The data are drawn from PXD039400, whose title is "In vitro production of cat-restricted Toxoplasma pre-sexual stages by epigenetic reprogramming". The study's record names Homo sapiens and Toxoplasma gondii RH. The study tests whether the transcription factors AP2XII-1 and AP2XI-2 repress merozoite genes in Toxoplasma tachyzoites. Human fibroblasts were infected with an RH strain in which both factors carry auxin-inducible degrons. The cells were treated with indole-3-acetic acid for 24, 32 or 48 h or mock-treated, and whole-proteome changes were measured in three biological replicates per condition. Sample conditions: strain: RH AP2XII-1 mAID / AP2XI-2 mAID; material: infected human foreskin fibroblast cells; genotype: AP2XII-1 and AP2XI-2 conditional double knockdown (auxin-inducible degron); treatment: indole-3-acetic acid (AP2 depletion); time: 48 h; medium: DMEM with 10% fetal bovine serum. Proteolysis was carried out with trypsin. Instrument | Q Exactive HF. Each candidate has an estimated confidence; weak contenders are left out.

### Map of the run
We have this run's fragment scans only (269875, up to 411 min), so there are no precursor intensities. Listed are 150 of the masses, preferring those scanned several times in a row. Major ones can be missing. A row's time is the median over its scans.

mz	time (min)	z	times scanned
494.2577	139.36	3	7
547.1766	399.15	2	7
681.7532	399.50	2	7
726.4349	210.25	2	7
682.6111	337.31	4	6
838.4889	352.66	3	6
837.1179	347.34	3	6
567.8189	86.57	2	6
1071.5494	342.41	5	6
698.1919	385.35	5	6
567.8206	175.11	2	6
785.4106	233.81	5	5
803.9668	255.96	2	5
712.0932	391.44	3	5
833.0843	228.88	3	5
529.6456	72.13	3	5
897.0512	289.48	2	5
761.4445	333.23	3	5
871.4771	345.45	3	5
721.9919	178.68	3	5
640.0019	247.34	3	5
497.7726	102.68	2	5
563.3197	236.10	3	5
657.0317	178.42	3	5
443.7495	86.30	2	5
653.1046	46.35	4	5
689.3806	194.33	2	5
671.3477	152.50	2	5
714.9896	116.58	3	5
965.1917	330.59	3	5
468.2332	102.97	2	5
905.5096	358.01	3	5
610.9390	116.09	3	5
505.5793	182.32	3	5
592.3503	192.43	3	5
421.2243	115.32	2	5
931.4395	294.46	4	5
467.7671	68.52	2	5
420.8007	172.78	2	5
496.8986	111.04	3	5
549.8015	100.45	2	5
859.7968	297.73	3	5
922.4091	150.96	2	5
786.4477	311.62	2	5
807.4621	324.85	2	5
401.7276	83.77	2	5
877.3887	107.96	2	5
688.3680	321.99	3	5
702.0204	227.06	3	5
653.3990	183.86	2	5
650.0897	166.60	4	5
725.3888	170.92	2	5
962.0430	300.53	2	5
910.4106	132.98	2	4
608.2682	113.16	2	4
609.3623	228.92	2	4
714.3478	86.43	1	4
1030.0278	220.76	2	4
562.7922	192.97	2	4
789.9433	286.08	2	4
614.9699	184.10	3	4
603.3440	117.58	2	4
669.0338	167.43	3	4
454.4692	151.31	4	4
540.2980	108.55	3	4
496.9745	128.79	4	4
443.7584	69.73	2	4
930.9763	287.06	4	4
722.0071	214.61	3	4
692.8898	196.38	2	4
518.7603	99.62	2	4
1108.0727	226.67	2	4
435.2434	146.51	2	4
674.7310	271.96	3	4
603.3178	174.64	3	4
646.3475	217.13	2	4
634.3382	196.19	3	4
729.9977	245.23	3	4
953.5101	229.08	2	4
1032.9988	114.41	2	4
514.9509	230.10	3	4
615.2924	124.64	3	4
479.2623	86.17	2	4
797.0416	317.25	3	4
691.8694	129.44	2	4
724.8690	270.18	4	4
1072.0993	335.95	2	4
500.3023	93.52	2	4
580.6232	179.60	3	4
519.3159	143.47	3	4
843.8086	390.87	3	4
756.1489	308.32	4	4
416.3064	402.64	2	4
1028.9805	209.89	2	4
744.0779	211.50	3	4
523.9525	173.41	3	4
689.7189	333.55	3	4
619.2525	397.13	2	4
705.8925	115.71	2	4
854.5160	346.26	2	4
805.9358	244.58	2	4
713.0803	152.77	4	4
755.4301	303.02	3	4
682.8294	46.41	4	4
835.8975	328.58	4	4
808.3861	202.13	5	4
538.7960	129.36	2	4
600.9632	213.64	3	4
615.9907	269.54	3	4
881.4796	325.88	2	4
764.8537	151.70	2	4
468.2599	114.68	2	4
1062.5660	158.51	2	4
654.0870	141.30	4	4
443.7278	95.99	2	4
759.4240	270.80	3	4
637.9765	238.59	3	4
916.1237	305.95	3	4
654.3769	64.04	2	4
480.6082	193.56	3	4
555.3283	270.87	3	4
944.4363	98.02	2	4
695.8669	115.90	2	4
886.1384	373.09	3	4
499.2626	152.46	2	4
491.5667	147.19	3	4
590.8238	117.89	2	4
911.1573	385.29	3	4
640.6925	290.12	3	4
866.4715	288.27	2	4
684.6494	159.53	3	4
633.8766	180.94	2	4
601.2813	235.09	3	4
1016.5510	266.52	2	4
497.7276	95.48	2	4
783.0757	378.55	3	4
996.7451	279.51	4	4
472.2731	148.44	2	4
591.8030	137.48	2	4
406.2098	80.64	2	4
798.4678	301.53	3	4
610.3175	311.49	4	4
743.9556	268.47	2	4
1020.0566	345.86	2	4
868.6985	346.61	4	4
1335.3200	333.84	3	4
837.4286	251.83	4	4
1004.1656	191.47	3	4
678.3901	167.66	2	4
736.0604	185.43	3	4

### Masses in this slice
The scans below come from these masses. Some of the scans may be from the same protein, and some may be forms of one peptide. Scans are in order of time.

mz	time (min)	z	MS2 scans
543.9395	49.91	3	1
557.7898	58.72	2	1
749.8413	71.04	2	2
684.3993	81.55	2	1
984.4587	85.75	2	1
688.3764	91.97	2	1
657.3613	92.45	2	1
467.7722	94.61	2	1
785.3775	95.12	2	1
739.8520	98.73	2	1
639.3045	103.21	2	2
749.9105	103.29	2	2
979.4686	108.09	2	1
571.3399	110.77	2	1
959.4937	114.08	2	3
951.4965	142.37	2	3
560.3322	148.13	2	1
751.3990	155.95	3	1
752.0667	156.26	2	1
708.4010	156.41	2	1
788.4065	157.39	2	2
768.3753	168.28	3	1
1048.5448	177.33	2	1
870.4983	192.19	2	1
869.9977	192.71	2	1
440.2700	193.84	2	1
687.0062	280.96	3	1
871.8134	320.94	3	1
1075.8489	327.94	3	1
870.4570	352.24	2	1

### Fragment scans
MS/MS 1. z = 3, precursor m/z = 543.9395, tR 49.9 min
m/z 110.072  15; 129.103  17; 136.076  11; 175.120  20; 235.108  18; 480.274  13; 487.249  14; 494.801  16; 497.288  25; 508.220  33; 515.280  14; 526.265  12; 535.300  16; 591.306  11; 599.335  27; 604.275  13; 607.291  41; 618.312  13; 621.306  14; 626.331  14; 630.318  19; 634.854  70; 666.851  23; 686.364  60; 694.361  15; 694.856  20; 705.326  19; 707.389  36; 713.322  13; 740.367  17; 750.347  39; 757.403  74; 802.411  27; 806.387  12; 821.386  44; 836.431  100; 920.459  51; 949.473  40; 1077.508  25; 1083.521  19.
Identified fragments:
175.12	y1
515.28	b5
750.35	y13-NH3^2
110.07	imm H
Top candidate: ISSLNGFQHMWGPR 0.60

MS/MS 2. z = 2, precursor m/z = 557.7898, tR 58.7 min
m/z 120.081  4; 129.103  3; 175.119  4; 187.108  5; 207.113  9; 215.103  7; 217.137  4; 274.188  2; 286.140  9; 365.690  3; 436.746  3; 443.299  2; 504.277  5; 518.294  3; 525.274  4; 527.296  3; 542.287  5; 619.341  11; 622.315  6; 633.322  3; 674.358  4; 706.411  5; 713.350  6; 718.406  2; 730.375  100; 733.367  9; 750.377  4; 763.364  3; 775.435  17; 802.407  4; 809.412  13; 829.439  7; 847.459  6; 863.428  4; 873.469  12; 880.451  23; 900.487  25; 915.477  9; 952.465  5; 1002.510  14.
Identified fragments:
175.12	y1
504.28	y4
633.32	y5
730.38	y6
365.69	y6^2
829.44	y7
900.49	y8
215.10	b2
286.14	b3
713.35	y6-NH3
187.11	a2
Top candidate: DVAVPEESLR 0.99

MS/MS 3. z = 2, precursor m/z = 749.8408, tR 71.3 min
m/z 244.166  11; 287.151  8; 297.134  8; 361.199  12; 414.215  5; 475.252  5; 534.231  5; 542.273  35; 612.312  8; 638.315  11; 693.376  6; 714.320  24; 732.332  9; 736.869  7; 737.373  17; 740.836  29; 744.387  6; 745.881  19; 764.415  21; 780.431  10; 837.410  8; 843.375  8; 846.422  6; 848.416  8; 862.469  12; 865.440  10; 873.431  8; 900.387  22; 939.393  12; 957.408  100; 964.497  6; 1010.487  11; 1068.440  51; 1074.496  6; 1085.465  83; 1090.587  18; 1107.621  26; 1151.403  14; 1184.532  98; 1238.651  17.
Identified fragments:
714.32	y6
900.39	y8
1085.47	y10
1184.53	y11
414.22	b3
542.27	b4
957.41	b9
1068.44	y10-NH3
534.23	y10-H2O^2
297.13	b2-H2O
939.39	b9-H2O
287.15	a2
740.84	p-H2O^2
Top candidate: QWVQGGEGDGFYR 0.99

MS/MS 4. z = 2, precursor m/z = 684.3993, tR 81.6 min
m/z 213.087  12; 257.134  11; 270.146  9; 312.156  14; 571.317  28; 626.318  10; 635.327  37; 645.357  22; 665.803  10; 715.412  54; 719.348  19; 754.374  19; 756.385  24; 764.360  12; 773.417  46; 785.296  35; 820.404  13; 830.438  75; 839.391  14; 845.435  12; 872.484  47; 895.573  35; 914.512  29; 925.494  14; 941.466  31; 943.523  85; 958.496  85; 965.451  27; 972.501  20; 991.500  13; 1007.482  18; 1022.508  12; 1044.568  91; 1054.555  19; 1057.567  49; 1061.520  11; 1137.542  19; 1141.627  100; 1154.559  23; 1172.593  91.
Identified fragments:
645.36	y5
773.42	y6
872.48	y7
943.52	y8
1044.57	y9
1141.63	y10
571.32	y10^2
756.39	y6-NH3
270.15	int PTA
626.32	int PTAVQE
Top candidate: ILPTAVQEQLQK 0.99
Likely interfering peptide: VPDVQDGELQLR, 2+, precursor 684.86. Ions: b3 312.16, y6 715.41, y7 830.44, y8 958.50, y9 1057.57, y10 1172.59

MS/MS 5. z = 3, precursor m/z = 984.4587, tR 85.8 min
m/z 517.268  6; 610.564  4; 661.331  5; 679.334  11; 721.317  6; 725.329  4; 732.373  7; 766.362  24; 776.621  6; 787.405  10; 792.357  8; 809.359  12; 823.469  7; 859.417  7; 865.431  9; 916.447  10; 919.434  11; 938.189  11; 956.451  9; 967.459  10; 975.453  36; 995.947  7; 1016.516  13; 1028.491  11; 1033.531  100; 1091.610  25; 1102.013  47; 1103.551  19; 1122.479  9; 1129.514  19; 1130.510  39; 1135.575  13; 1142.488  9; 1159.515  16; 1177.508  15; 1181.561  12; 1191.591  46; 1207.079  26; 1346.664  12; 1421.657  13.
Identified fragments:
679.33	y7
766.36	y8
865.43	y9
1033.53	y11
517.27	y11^2
1191.59	y13
1207.08	y24^2
661.33	y7-H2O
919.43	y10-NH3
1016.52	y11-NH3
721.32	b13-NH3^2
Top candidate: YSESAGSYC[Carbamidomethyl]RPSLDSVSAPAVSSVSSGSR at M+1 0.60

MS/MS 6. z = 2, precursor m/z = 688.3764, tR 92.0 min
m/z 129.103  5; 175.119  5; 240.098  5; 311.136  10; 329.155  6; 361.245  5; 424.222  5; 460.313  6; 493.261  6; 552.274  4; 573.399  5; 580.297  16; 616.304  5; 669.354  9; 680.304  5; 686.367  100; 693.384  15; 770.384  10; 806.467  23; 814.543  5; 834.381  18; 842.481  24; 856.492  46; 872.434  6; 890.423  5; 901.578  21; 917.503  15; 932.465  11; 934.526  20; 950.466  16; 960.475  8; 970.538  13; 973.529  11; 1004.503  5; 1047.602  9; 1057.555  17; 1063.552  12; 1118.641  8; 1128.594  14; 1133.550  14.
Identified fragments:
493.26	y5
580.30	y6
693.38	y7
806.47	y8
934.53	y9
1047.60	y10
1118.64	y11
970.54	b9
129.10	y1-H2O
917.50	y9-NH3
240.10	b2-H2O
311.14	b3-H2O
424.22	b4-H2O
552.27	b5-H2O
Top candidate: EQALQLISSTASK 0.99

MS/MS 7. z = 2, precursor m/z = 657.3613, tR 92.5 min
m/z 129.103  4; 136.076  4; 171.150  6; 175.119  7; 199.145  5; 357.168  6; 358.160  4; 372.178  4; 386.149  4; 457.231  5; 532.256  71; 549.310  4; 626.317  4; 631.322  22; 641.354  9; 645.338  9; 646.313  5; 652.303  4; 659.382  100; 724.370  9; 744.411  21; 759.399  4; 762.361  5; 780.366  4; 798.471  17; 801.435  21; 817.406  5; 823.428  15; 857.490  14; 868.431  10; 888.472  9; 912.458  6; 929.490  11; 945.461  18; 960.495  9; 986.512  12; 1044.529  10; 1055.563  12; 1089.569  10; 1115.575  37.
Identified fragments:
532.26	y5
631.32	y6
744.41	y7
857.49	y8
1115.58	y10
199.15	b2
457.23	b4
129.10	y1-H2O
171.15	a2
358.16	int VEE
372.18	int EEL
386.15	int PC[Carbamidomethyl]GA
Top candidate: VVEELLVPC[Carbamidomethyl]GAK 0.90

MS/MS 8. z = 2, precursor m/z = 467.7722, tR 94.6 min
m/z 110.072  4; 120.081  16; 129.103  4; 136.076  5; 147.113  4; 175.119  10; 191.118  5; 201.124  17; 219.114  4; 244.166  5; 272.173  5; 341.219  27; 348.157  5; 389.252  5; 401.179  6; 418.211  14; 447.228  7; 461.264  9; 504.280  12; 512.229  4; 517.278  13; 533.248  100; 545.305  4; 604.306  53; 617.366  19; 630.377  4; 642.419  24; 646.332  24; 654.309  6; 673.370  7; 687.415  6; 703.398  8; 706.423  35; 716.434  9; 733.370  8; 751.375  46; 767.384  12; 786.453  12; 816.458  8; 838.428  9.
Identified fragments:
147.11	y1
244.17	y2
341.22	y3
617.37	y5
716.43	y6
219.11	b2
129.10	y1-H2O
673.37	b6-H2O
191.12	a2
120.08	imm F
136.08	imm Y
Top candidate: FAVYLPPK 0.70

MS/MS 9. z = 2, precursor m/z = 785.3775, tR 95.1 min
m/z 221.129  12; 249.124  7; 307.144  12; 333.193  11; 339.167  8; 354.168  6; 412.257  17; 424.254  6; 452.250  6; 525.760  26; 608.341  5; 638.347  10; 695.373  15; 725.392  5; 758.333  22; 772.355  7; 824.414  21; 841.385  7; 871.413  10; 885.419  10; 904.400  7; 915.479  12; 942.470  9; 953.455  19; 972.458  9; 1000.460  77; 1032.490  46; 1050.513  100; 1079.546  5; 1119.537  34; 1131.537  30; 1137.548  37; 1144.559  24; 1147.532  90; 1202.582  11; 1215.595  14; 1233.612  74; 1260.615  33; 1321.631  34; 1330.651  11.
Identified fragments:
608.34	y5
695.37	y6
824.41	y7
953.46	y8
1050.51	y9
525.76	y9^2
1137.55	y10
1321.63	y12
249.12	b2
1119.54	y10-H2O
221.13	a2
Top candidate: TFSPSPEESFSLNK 0.99

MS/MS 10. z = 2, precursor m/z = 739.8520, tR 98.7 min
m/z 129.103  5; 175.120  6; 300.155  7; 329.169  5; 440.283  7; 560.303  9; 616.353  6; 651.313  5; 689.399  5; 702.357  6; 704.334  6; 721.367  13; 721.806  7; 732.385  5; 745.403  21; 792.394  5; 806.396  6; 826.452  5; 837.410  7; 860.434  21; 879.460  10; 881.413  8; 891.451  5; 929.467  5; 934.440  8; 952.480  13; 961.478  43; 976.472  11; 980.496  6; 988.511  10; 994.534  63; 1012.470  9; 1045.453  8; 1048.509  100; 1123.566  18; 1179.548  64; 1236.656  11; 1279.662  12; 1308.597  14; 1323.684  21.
Identified fragments:
175.12	y1
616.35	y5
745.40	y6
860.43	y7
961.48	y8
1048.51	y9
1179.55	y10
1308.60	y11
300.16	b3
Top candidate: VAEMSTDEAWLAR 0.99

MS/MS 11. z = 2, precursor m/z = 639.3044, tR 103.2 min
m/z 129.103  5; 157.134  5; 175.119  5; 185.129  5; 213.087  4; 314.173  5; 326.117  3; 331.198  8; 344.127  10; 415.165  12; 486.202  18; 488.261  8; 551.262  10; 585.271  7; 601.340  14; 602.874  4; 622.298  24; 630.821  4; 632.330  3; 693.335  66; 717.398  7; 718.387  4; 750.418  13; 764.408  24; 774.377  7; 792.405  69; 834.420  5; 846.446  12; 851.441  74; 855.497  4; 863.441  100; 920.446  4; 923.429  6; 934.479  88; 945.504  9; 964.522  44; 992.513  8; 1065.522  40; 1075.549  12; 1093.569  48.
Identified fragments:
175.12	y1
551.26	y5
622.30	y6
693.34	y7
792.41	y8
863.44	y9
934.48	y10
1065.52	y11
213.09	b2
344.13	b3
415.17	b4
486.20	b5
585.27	b6
326.12	b3-H2O
Top candidate: DPMAAVAASMASR 0.99

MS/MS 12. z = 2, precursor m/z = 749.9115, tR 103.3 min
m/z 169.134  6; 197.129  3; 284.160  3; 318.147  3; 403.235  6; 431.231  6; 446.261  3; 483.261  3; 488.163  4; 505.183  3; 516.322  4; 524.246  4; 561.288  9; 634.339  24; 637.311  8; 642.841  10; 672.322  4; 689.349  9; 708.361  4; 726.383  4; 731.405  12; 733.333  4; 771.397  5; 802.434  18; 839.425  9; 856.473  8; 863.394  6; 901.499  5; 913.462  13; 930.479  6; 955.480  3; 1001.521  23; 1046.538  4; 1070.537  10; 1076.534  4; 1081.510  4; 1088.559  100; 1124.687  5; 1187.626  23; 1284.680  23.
Identified fragments:
446.26	y4
561.29	y5
689.35	y6
802.43	y7
930.48	y8
1001.52	y9
1088.56	y10
1187.63	y11
1284.68	y12
642.84	y12^2
672.32	y6-NH3
913.46	y8-NH3
1070.54	y10-H2O
634.34	y12-NH3^2
197.13	b2-H2O
284.16	int PVS
Top candidate: LTPVSAQLQDIEGK 0.99

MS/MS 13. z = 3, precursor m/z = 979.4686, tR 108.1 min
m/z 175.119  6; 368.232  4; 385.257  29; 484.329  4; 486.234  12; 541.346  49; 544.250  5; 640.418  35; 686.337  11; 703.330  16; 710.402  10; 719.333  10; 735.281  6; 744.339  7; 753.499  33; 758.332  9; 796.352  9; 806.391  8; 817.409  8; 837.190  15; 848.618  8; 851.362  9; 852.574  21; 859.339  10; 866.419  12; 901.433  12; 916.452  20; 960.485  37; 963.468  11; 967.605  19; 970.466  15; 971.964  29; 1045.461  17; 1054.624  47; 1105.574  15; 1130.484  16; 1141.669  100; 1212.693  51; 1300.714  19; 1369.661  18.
Identified fragments:
175.12	y1
385.26	y3
484.33	y4
541.35	y5
640.42	y6
753.50	y7
852.57	y8
967.61	y9
1054.62	y10
1141.67	y11
1212.69	y12
703.33	b7
901.43	b9
544.25	b11^2
368.23	y3-NH3
916.45	y19-H2O^2
Top candidate: KTPSDSSPTADSSSDSSSASSDVLVGVPLR 0.90

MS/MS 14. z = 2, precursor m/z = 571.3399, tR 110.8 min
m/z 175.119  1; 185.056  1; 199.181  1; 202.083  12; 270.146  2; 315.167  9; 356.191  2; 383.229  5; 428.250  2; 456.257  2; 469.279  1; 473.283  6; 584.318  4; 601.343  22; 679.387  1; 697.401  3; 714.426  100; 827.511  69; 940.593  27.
Identified fragments:
175.12	y1
473.28	y4
601.34	y5
714.43	y6
827.51	y7
940.59	y8
202.08	b2
315.17	b3
428.25	b4
456.26	y4-NH3
584.32	y5-NH3
697.40	y6-NH3
185.06	b2-NH3
356.19	int LQN
469.28	int ILQN
Top candidate: SNLILQNIAR 0.99

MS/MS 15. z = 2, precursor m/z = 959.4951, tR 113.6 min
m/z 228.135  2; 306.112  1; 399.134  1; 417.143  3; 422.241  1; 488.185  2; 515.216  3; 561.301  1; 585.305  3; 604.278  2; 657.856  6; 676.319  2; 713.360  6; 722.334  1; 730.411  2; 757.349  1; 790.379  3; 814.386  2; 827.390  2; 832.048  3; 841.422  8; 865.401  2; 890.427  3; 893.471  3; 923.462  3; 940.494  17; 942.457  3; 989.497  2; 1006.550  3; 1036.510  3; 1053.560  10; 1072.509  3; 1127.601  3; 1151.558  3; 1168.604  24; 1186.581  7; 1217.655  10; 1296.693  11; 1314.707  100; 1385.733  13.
Identified fragments:
730.41	y6
893.47	y7
1006.55	y8
1217.66	y10
1314.71	y11
657.86	y11^2
1385.73	y12
228.14	b2
604.28	b6
1296.69	y11-H2O
306.11	int M[Oxidation]SA
422.24	int PPNL
585.31	int PPNLY
713.36	int PPNLYQ
Top candidate: VQM[Oxidation]SAAPPNLYQQVIDK 0.90

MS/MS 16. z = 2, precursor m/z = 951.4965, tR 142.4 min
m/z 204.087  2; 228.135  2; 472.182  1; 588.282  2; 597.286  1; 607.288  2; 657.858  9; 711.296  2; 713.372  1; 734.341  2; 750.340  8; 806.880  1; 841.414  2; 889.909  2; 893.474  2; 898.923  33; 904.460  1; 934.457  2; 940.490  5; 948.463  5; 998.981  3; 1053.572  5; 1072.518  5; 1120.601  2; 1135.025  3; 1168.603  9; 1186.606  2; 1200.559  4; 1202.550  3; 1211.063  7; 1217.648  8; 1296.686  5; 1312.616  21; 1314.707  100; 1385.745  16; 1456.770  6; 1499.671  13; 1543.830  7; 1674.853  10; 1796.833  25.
Against scan 15, the neutral mass is about 16.00 Da lighter. Recurring here: that scan's b2, y7, y10, y11, y11^2 and y12. Shifted by that mass: that scan's b6 to 588.28.
Identified fragments:
893.47	y7
1120.60	y9
1217.65	y10
1314.71	y11
657.86	y11^2
1385.75	y12
1456.77	y13
1674.85	y15
228.14	b2
588.28	b6
1296.69	y11-H2O
Top candidate: VQMSAAPPNLYQQVIDK 0.99

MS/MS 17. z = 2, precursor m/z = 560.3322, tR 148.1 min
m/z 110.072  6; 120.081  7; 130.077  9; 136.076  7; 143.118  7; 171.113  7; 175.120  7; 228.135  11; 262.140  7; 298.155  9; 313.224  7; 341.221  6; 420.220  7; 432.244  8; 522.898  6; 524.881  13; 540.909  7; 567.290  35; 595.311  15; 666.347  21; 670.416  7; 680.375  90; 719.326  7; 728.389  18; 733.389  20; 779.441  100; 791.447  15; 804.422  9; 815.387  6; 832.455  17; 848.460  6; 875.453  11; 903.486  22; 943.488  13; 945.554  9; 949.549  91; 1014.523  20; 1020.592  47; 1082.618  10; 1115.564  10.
Identified fragments:
175.12	y1
420.22	y4
567.29	y5
680.38	y6
779.44	y7
949.55	y9
1020.59	y10
171.11	b2
228.14	b3
341.22	b4
945.55	b10
143.12	a2
313.22	a4
120.08	imm F
Top candidate: VAGLVLFSASR 0.99

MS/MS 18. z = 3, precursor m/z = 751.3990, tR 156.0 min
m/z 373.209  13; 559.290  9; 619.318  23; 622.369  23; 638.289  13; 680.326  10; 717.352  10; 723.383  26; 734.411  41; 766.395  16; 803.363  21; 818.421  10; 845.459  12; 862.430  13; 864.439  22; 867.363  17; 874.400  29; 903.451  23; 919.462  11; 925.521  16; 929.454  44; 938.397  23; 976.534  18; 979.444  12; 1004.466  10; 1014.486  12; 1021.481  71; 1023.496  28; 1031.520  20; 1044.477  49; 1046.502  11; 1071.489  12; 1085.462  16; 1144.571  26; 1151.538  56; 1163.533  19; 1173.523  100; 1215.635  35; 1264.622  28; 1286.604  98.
Identified fragments:
818.42	y7
919.46	y8
1163.53	y10
622.37	b6
845.46	b9-H2O
Top candidate: RAPSPLPGSILDETALQETEK 0.60
Likely interfering peptide: SKIEDYFPEFAR, 2+, precursor 751.37. Ions: y5 619.32, y7 929.45, y8 1044.48, y9 1173.52, y10 1286.60

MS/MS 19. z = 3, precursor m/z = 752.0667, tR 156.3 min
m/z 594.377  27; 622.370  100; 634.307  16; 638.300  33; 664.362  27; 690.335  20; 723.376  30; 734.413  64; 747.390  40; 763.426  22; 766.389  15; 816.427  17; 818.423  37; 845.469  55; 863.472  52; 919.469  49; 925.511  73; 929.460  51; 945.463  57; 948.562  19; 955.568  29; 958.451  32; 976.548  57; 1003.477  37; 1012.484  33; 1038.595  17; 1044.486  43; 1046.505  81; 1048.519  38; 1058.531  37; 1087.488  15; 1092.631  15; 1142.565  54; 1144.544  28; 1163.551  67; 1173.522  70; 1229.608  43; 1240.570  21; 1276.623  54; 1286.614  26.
Identified fragments:
634.31	y5
747.39	y6
818.42	y7
919.47	y8
1048.52	y9
1163.55	y10
1276.62	y11
622.37	b6
863.47	b9
976.55	b10
845.47	b9-H2O
594.38	a6
948.56	a10
Top candidate: RAPSPLPGSILDETALQETEK at M+2 0.90

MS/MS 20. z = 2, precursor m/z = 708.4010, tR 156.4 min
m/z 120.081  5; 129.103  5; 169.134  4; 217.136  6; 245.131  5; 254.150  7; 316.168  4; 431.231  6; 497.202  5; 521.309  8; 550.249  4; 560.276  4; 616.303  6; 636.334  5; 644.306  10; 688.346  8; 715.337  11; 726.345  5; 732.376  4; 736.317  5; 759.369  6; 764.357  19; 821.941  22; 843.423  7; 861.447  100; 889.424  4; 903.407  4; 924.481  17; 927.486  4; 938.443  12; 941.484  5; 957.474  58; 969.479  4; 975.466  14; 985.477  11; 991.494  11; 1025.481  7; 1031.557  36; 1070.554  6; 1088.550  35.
Identified fragments:
521.31	y5
636.33	y6
861.45	y8
431.23	y8^2
1031.56	y10
129.10	y1-H2O
843.42	y8-H2O
254.15	b3-H2O
644.31	int PQDFGV
120.08	imm F
Top candidate: LTGIGLPQDFGVAK 0.90

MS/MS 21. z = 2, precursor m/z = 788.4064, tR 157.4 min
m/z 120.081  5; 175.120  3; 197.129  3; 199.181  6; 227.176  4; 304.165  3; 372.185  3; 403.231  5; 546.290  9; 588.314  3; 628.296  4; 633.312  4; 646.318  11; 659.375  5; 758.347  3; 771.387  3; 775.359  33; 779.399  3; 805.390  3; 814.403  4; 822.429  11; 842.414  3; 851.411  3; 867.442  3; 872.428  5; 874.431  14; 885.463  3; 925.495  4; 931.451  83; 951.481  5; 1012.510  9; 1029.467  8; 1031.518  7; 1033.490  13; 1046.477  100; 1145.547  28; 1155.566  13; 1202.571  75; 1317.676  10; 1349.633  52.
Identified fragments:
175.12	y1
304.17	y2
403.23	y3
646.32	y5
775.36	y6
874.43	y7
931.45	y8
1046.48	y9
1145.55	y10
1202.57	y11
1349.63	y12
227.18	b2
1155.57	b11-H2O
199.18	a2
779.40	p-H2O^2
120.08	imm F
Top candidate: LLFGVDGVEQDVER 0.99

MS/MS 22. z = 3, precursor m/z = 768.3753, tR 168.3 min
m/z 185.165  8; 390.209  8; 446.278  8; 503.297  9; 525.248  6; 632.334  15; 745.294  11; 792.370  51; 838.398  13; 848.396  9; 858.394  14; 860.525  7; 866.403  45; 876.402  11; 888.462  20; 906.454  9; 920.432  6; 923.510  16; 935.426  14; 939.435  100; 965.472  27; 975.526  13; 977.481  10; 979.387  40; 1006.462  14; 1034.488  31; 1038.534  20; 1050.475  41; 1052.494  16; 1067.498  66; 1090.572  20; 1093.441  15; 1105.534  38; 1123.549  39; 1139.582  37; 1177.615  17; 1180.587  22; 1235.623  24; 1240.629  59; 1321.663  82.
Identified fragments:
390.21	y4
503.30	y5
632.33	y6
792.37	y7
939.44	y8
1067.50	y9
1180.59	y10
866.40	b8
965.47	b9
1052.49	b10
1123.55	b11
1050.48	y9-NH3
525.25	y9-H2O^2
848.40	b8-H2O
1034.49	b10-H2O
1105.53	b11-H2O
Top candidate: TLQGHDDVVSALQFC[Carbamidomethyl]ELAGSR 0.99

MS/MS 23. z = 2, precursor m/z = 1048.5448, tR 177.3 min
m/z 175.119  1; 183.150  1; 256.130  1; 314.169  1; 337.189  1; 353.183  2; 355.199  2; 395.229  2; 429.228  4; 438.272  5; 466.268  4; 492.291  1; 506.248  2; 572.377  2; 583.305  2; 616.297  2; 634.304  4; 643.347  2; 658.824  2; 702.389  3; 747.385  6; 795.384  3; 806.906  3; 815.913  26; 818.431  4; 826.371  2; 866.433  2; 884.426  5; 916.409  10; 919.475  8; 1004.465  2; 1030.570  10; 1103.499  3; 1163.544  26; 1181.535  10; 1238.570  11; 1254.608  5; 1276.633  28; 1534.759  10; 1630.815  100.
Identified fragments:
506.25	y4
634.30	y5
747.39	y6
818.43	y7
919.48	y8
1163.54	y10
1276.63	y11
1630.82	y15
815.91	y15^2
256.13	b3
353.18	b4
466.27	b5
616.30	y5-H2O
806.91	y15-H2O^2
1030.57	b11-H2O
438.27	a5
355.20	int LPGS
395.23	int PSPL
Top candidate: APSPLPGSILDETALQETEK 0.99

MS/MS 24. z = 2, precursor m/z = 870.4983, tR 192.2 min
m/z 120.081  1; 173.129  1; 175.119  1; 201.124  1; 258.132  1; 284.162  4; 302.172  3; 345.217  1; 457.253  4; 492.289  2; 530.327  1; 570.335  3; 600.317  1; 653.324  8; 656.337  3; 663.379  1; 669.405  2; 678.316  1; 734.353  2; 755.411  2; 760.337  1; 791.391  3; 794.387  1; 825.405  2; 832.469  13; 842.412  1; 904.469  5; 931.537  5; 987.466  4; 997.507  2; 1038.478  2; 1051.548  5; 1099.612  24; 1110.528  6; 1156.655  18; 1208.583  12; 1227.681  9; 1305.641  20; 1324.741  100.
Identified fragments:
175.12	y1
457.25	y4
570.34	y5
669.41	y6
832.47	y7
931.54	y8
1156.66	y11
1227.68	y12
1324.74	y13
201.12	b2
302.17	b3
284.16	b3-H2O
173.13	a2
Top candidate: SLTLPAGPAVYVLPGQR at M+1 0.99

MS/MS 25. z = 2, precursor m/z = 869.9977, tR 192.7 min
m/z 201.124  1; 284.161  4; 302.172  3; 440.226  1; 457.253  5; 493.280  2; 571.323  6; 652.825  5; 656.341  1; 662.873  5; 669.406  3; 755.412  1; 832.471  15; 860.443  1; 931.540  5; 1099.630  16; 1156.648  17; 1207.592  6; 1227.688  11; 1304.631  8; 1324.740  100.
Identified fragments:
457.25	y4
669.41	y6
832.47	y7
931.54	y8
1099.63	y10
1156.65	y11
1227.69	y12
1324.74	y13
662.87	y13^2
201.12	b2
302.17	b3
440.23	y4-NH3
493.28	y9-NH3^2
284.16	b3-H2O
Top candidate: SLTLPAGPAVYVLPGQR 0.99

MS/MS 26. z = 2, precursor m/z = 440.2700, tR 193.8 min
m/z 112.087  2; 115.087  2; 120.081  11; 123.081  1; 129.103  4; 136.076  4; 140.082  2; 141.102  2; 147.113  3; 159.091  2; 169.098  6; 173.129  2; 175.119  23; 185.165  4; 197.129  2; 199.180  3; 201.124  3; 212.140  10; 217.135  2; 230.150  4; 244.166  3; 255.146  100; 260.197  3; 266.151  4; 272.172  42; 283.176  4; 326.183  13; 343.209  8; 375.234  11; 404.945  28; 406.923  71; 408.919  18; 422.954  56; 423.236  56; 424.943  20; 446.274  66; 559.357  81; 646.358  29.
Identified fragments:
147.11	y1
260.20	y2
446.27	b4
129.10	y1-H2O
169.10	b2-NH3
120.08	imm F
Top candidate: KGIFSSLK 0.30

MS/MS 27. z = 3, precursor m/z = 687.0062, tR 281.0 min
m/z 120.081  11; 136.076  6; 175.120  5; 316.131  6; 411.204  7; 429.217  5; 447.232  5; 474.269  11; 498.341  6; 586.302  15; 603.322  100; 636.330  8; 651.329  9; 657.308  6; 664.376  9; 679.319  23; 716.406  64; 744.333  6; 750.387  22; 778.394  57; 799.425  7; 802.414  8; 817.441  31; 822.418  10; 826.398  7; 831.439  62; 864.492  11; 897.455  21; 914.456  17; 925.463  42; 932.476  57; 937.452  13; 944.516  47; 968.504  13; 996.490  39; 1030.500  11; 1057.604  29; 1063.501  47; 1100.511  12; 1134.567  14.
Identified fragments:
175.12	y1
474.27	y4
716.41	y6
817.44	y7
932.48	y8
1063.50	y9
1134.57	y10
679.32	b5
778.39	b6
925.46	b7
996.49	b8
799.43	y7-H2O
914.46	y8-H2O
651.33	a5
968.50	a8
120.08	imm F
136.08	imm Y
Top candidate: YRDPFVFAMDTLELEGR 0.99

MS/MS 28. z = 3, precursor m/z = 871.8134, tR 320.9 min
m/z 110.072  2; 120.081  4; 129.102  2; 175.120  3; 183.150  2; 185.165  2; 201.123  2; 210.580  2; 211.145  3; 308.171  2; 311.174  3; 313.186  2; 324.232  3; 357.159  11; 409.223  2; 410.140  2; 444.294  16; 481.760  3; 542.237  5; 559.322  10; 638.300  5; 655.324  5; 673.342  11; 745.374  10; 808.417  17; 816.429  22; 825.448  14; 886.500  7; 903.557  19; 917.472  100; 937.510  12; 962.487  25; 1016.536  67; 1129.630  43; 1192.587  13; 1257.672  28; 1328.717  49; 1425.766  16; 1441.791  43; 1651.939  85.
Identified fragments:
175.12	y1
444.29	y4
559.32	y5
745.37	y7
816.43	y8
917.47	y9
1016.54	y10
1129.63	y11
1257.67	y12
1328.72	y13
1441.79	y14
1651.94	y16
357.16	b3
542.24	b5
655.32	b6
962.49	b9
886.50	y17-NH3^2
638.30	b6-NH3
808.42	b8-NH3
183.15	int PL-CO
201.12	int VT
211.15	int PL
308.17	int AVH
311.17	int PVN
313.19	int LAQ
110.07	imm H
Top candidate: C[Carbamidomethyl]PVNALAVHPLLAQLVTAADDGIVR 0.99

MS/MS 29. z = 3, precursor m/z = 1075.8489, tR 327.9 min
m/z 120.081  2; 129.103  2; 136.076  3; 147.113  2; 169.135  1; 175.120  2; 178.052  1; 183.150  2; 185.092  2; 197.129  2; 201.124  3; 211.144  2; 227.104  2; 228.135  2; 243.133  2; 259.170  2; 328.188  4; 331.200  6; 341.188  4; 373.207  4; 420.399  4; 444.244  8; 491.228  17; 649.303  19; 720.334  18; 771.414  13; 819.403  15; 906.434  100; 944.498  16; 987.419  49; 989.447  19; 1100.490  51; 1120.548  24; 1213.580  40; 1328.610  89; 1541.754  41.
Identified fragments:
147.11	y1
331.20	y3
491.23	y4
649.30	y6
720.33	y7
819.40	y8
906.43	y9
987.42	b9
1100.49	b10
1213.58	b11
1328.61	b12
129.10	y1-H2O
185.09	int PS
201.12	int LS
328.19	int LDV
120.08	imm F
Top candidate: SSRPSNQDDLLDVLSDDFTTLSVASAC[Carbamidomethyl]PSK 0.90

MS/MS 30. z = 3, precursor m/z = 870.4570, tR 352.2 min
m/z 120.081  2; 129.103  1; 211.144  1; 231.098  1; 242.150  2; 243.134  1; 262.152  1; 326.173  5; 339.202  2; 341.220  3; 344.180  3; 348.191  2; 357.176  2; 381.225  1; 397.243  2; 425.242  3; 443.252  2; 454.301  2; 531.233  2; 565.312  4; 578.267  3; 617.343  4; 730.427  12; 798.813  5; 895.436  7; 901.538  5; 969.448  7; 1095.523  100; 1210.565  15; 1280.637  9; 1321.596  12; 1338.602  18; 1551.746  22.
Identified fragments:
381.23	y3
565.31	y5
1095.52	y9
1210.57	y10
1338.60	y11
231.10	b2
344.18	b3
443.25	b4
129.10	y1-H2O
1321.60	y11-NH3
326.17	b3-H2O
425.24	b4-H2O
242.15	int LQ
341.22	int VLQ
348.19	int LYA
357.18	int LQD
Top candidate: ETLVLYALGVVLQDPNTW[Dioxidation]PSPHK 0.35

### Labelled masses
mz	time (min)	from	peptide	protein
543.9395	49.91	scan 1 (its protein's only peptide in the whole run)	ISSLNGFQHMWGPR (uncertain)	Leucine rich repeat family protein (A0A0F7V8D2), if the peptide is right (rests on one peptide)
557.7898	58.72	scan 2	DVAVPEESLR	WD domain, G-beta repeat-containing protein (A0A7J6KE86)
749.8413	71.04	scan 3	QWVQGGEGDGFYR	Eukaryotic translation initiation factor 3 subunit E (B6KDN0)
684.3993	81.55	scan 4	ILPTAVQEQLQK	ENTH domain-containing protein (V5AXI1)
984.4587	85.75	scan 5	YSESAGSYC[Carbamidomethyl]RPSLDSVSAPAVSSVSSGSR at M+1 (uncertain)	ENTH domain-containing protein (V5AXI1), if the peptide is right
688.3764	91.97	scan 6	EQALQLISSTASK	ENTH domain-containing protein (V5AXI1)
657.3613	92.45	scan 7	VVEELLVPC[Carbamidomethyl]GAK	ENTH domain-containing protein (V5AXI1)
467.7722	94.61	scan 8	FAVYLPPK (uncertain)	ESD, if the peptide is right
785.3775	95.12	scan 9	TFSPSPEESFSLNK	WD domain, G-beta repeat-containing protein (A0A7J6KE86)
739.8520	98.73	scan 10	VAEMSTDEAWLAR	Sel1 repeat-containing protein (A0A7J6KFJ4)
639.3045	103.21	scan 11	DPMAAVAASMASR	Eukaryotic translation initiation factor 3 subunit E (B6KDN0)
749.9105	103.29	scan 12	LTPVSAQLQDIEGK	CYP20A1
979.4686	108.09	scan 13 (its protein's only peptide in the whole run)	KTPSDSSPTADSSSDSSSASSDVLVGVPLR	HTH La-type RNA-binding domain-containing protein (V4YUB6) (rests on one peptide)
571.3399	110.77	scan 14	SNLILQNIAR	Eukaryotic translation initiation factor 3 subunit E (B6KDN0)
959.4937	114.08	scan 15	VQM[Oxidation]SAAPPNLYQQVIDK	Eukaryotic translation initiation factor 3 subunit E (B6KDN0)
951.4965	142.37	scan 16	VQMSAAPPNLYQQVIDK	Eukaryotic translation initiation factor 3 subunit E (B6KDN0)
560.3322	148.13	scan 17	VAGLVLFSASR	WD domain, G-beta repeat-containing protein (A0A7J6KE86)
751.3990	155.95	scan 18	RAPSPLPGSILDETALQETEK (uncertain)	WD domain, G-beta repeat-containing protein (A0A7J6KE86), if the peptide is right
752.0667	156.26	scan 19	RAPSPLPGSILDETALQETEK at M+2	WD domain, G-beta repeat-containing protein (A0A7J6KE86)
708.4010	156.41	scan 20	LTGIGLPQDFGVAK	Sel1 repeat-containing protein (A0A7J6KFJ4)
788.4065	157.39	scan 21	LLFGVDGVEQDVER	Sel1 repeat-containing protein (A0A7J6KFJ4)
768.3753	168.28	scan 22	TLQGHDDVVSALQFC[Carbamidomethyl]ELAGSR	WD domain, G-beta repeat-containing protein (A0A7J6KE86)
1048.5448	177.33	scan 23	APSPLPGSILDETALQETEK	WD domain, G-beta repeat-containing protein (A0A7J6KE86)
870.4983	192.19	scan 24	SLTLPAGPAVYVLPGQR at M+1	WD domain, G-beta repeat-containing protein (A0A7J6KE86)
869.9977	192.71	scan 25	SLTLPAGPAVYVLPGQR	WD domain, G-beta repeat-containing protein (A0A7J6KE86)
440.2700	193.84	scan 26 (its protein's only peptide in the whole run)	KGIFSSLK (only a guess)	TIAM2, if the peptide is right (rests on one peptide)
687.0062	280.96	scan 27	YRDPFVFAMDTLELEGR	Sel1 repeat-containing protein (A0A7J6KFJ4)
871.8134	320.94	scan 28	C[Carbamidomethyl]PVNALAVHPLLAQLVTAADDGIVR	WD domain, G-beta repeat-containing protein (A0A7J6KE86)
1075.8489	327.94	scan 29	SSRPSNQDDLLDVLSDDFTTLSVASAC[Carbamidomethyl]PSK	ENTH domain-containing protein (V5AXI1)
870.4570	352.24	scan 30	ETLVLYALGVVLQDPNTW[Dioxidation]PSPHK (only a guess)	CYP20A1, if the peptide is right

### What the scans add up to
- Scans 2, 9, 17, 19, 22, 23, 24, 25 and 28: 8 peptides of WD domain, G-beta repeat-containing protein (TGRH88_007540, A0A7J6KE86, Toxoplasma gondii). These scans cover residues 291-332, 389-409, 454-467, 473-482, 536-556 and 566-576 of its 690 residues. Scan 18 may belong here too.
- Scans 3, 11, 14, 15 and 16: 4 peptides of Eukaryotic translation initiation factor 3 subunit E (BN1205_020770, B6KDN0, Toxoplasma gondii). These scans cover residues 485-501, 509-518, 545-557 and 580-592 of its 601 residues.
- Scans 4, 6, 7 and 29: 4 peptides of ENTH domain-containing protein (BN1205_042050, V5AXI1, Toxoplasma gondii). These scans cover residues 233-257, 398-409 and 614-643 of its 1033 residues. Scan 5 may belong here too.
- Scans 10, 20, 21 and 27: 4 peptides of Sel1 repeat-containing protein (TGRH88_003850, A0A7J6KFJ4, Toxoplasma gondii). These scans cover residues 418-434, 853-866, 1167-1179 and 1193-1206 of its 1524 residues.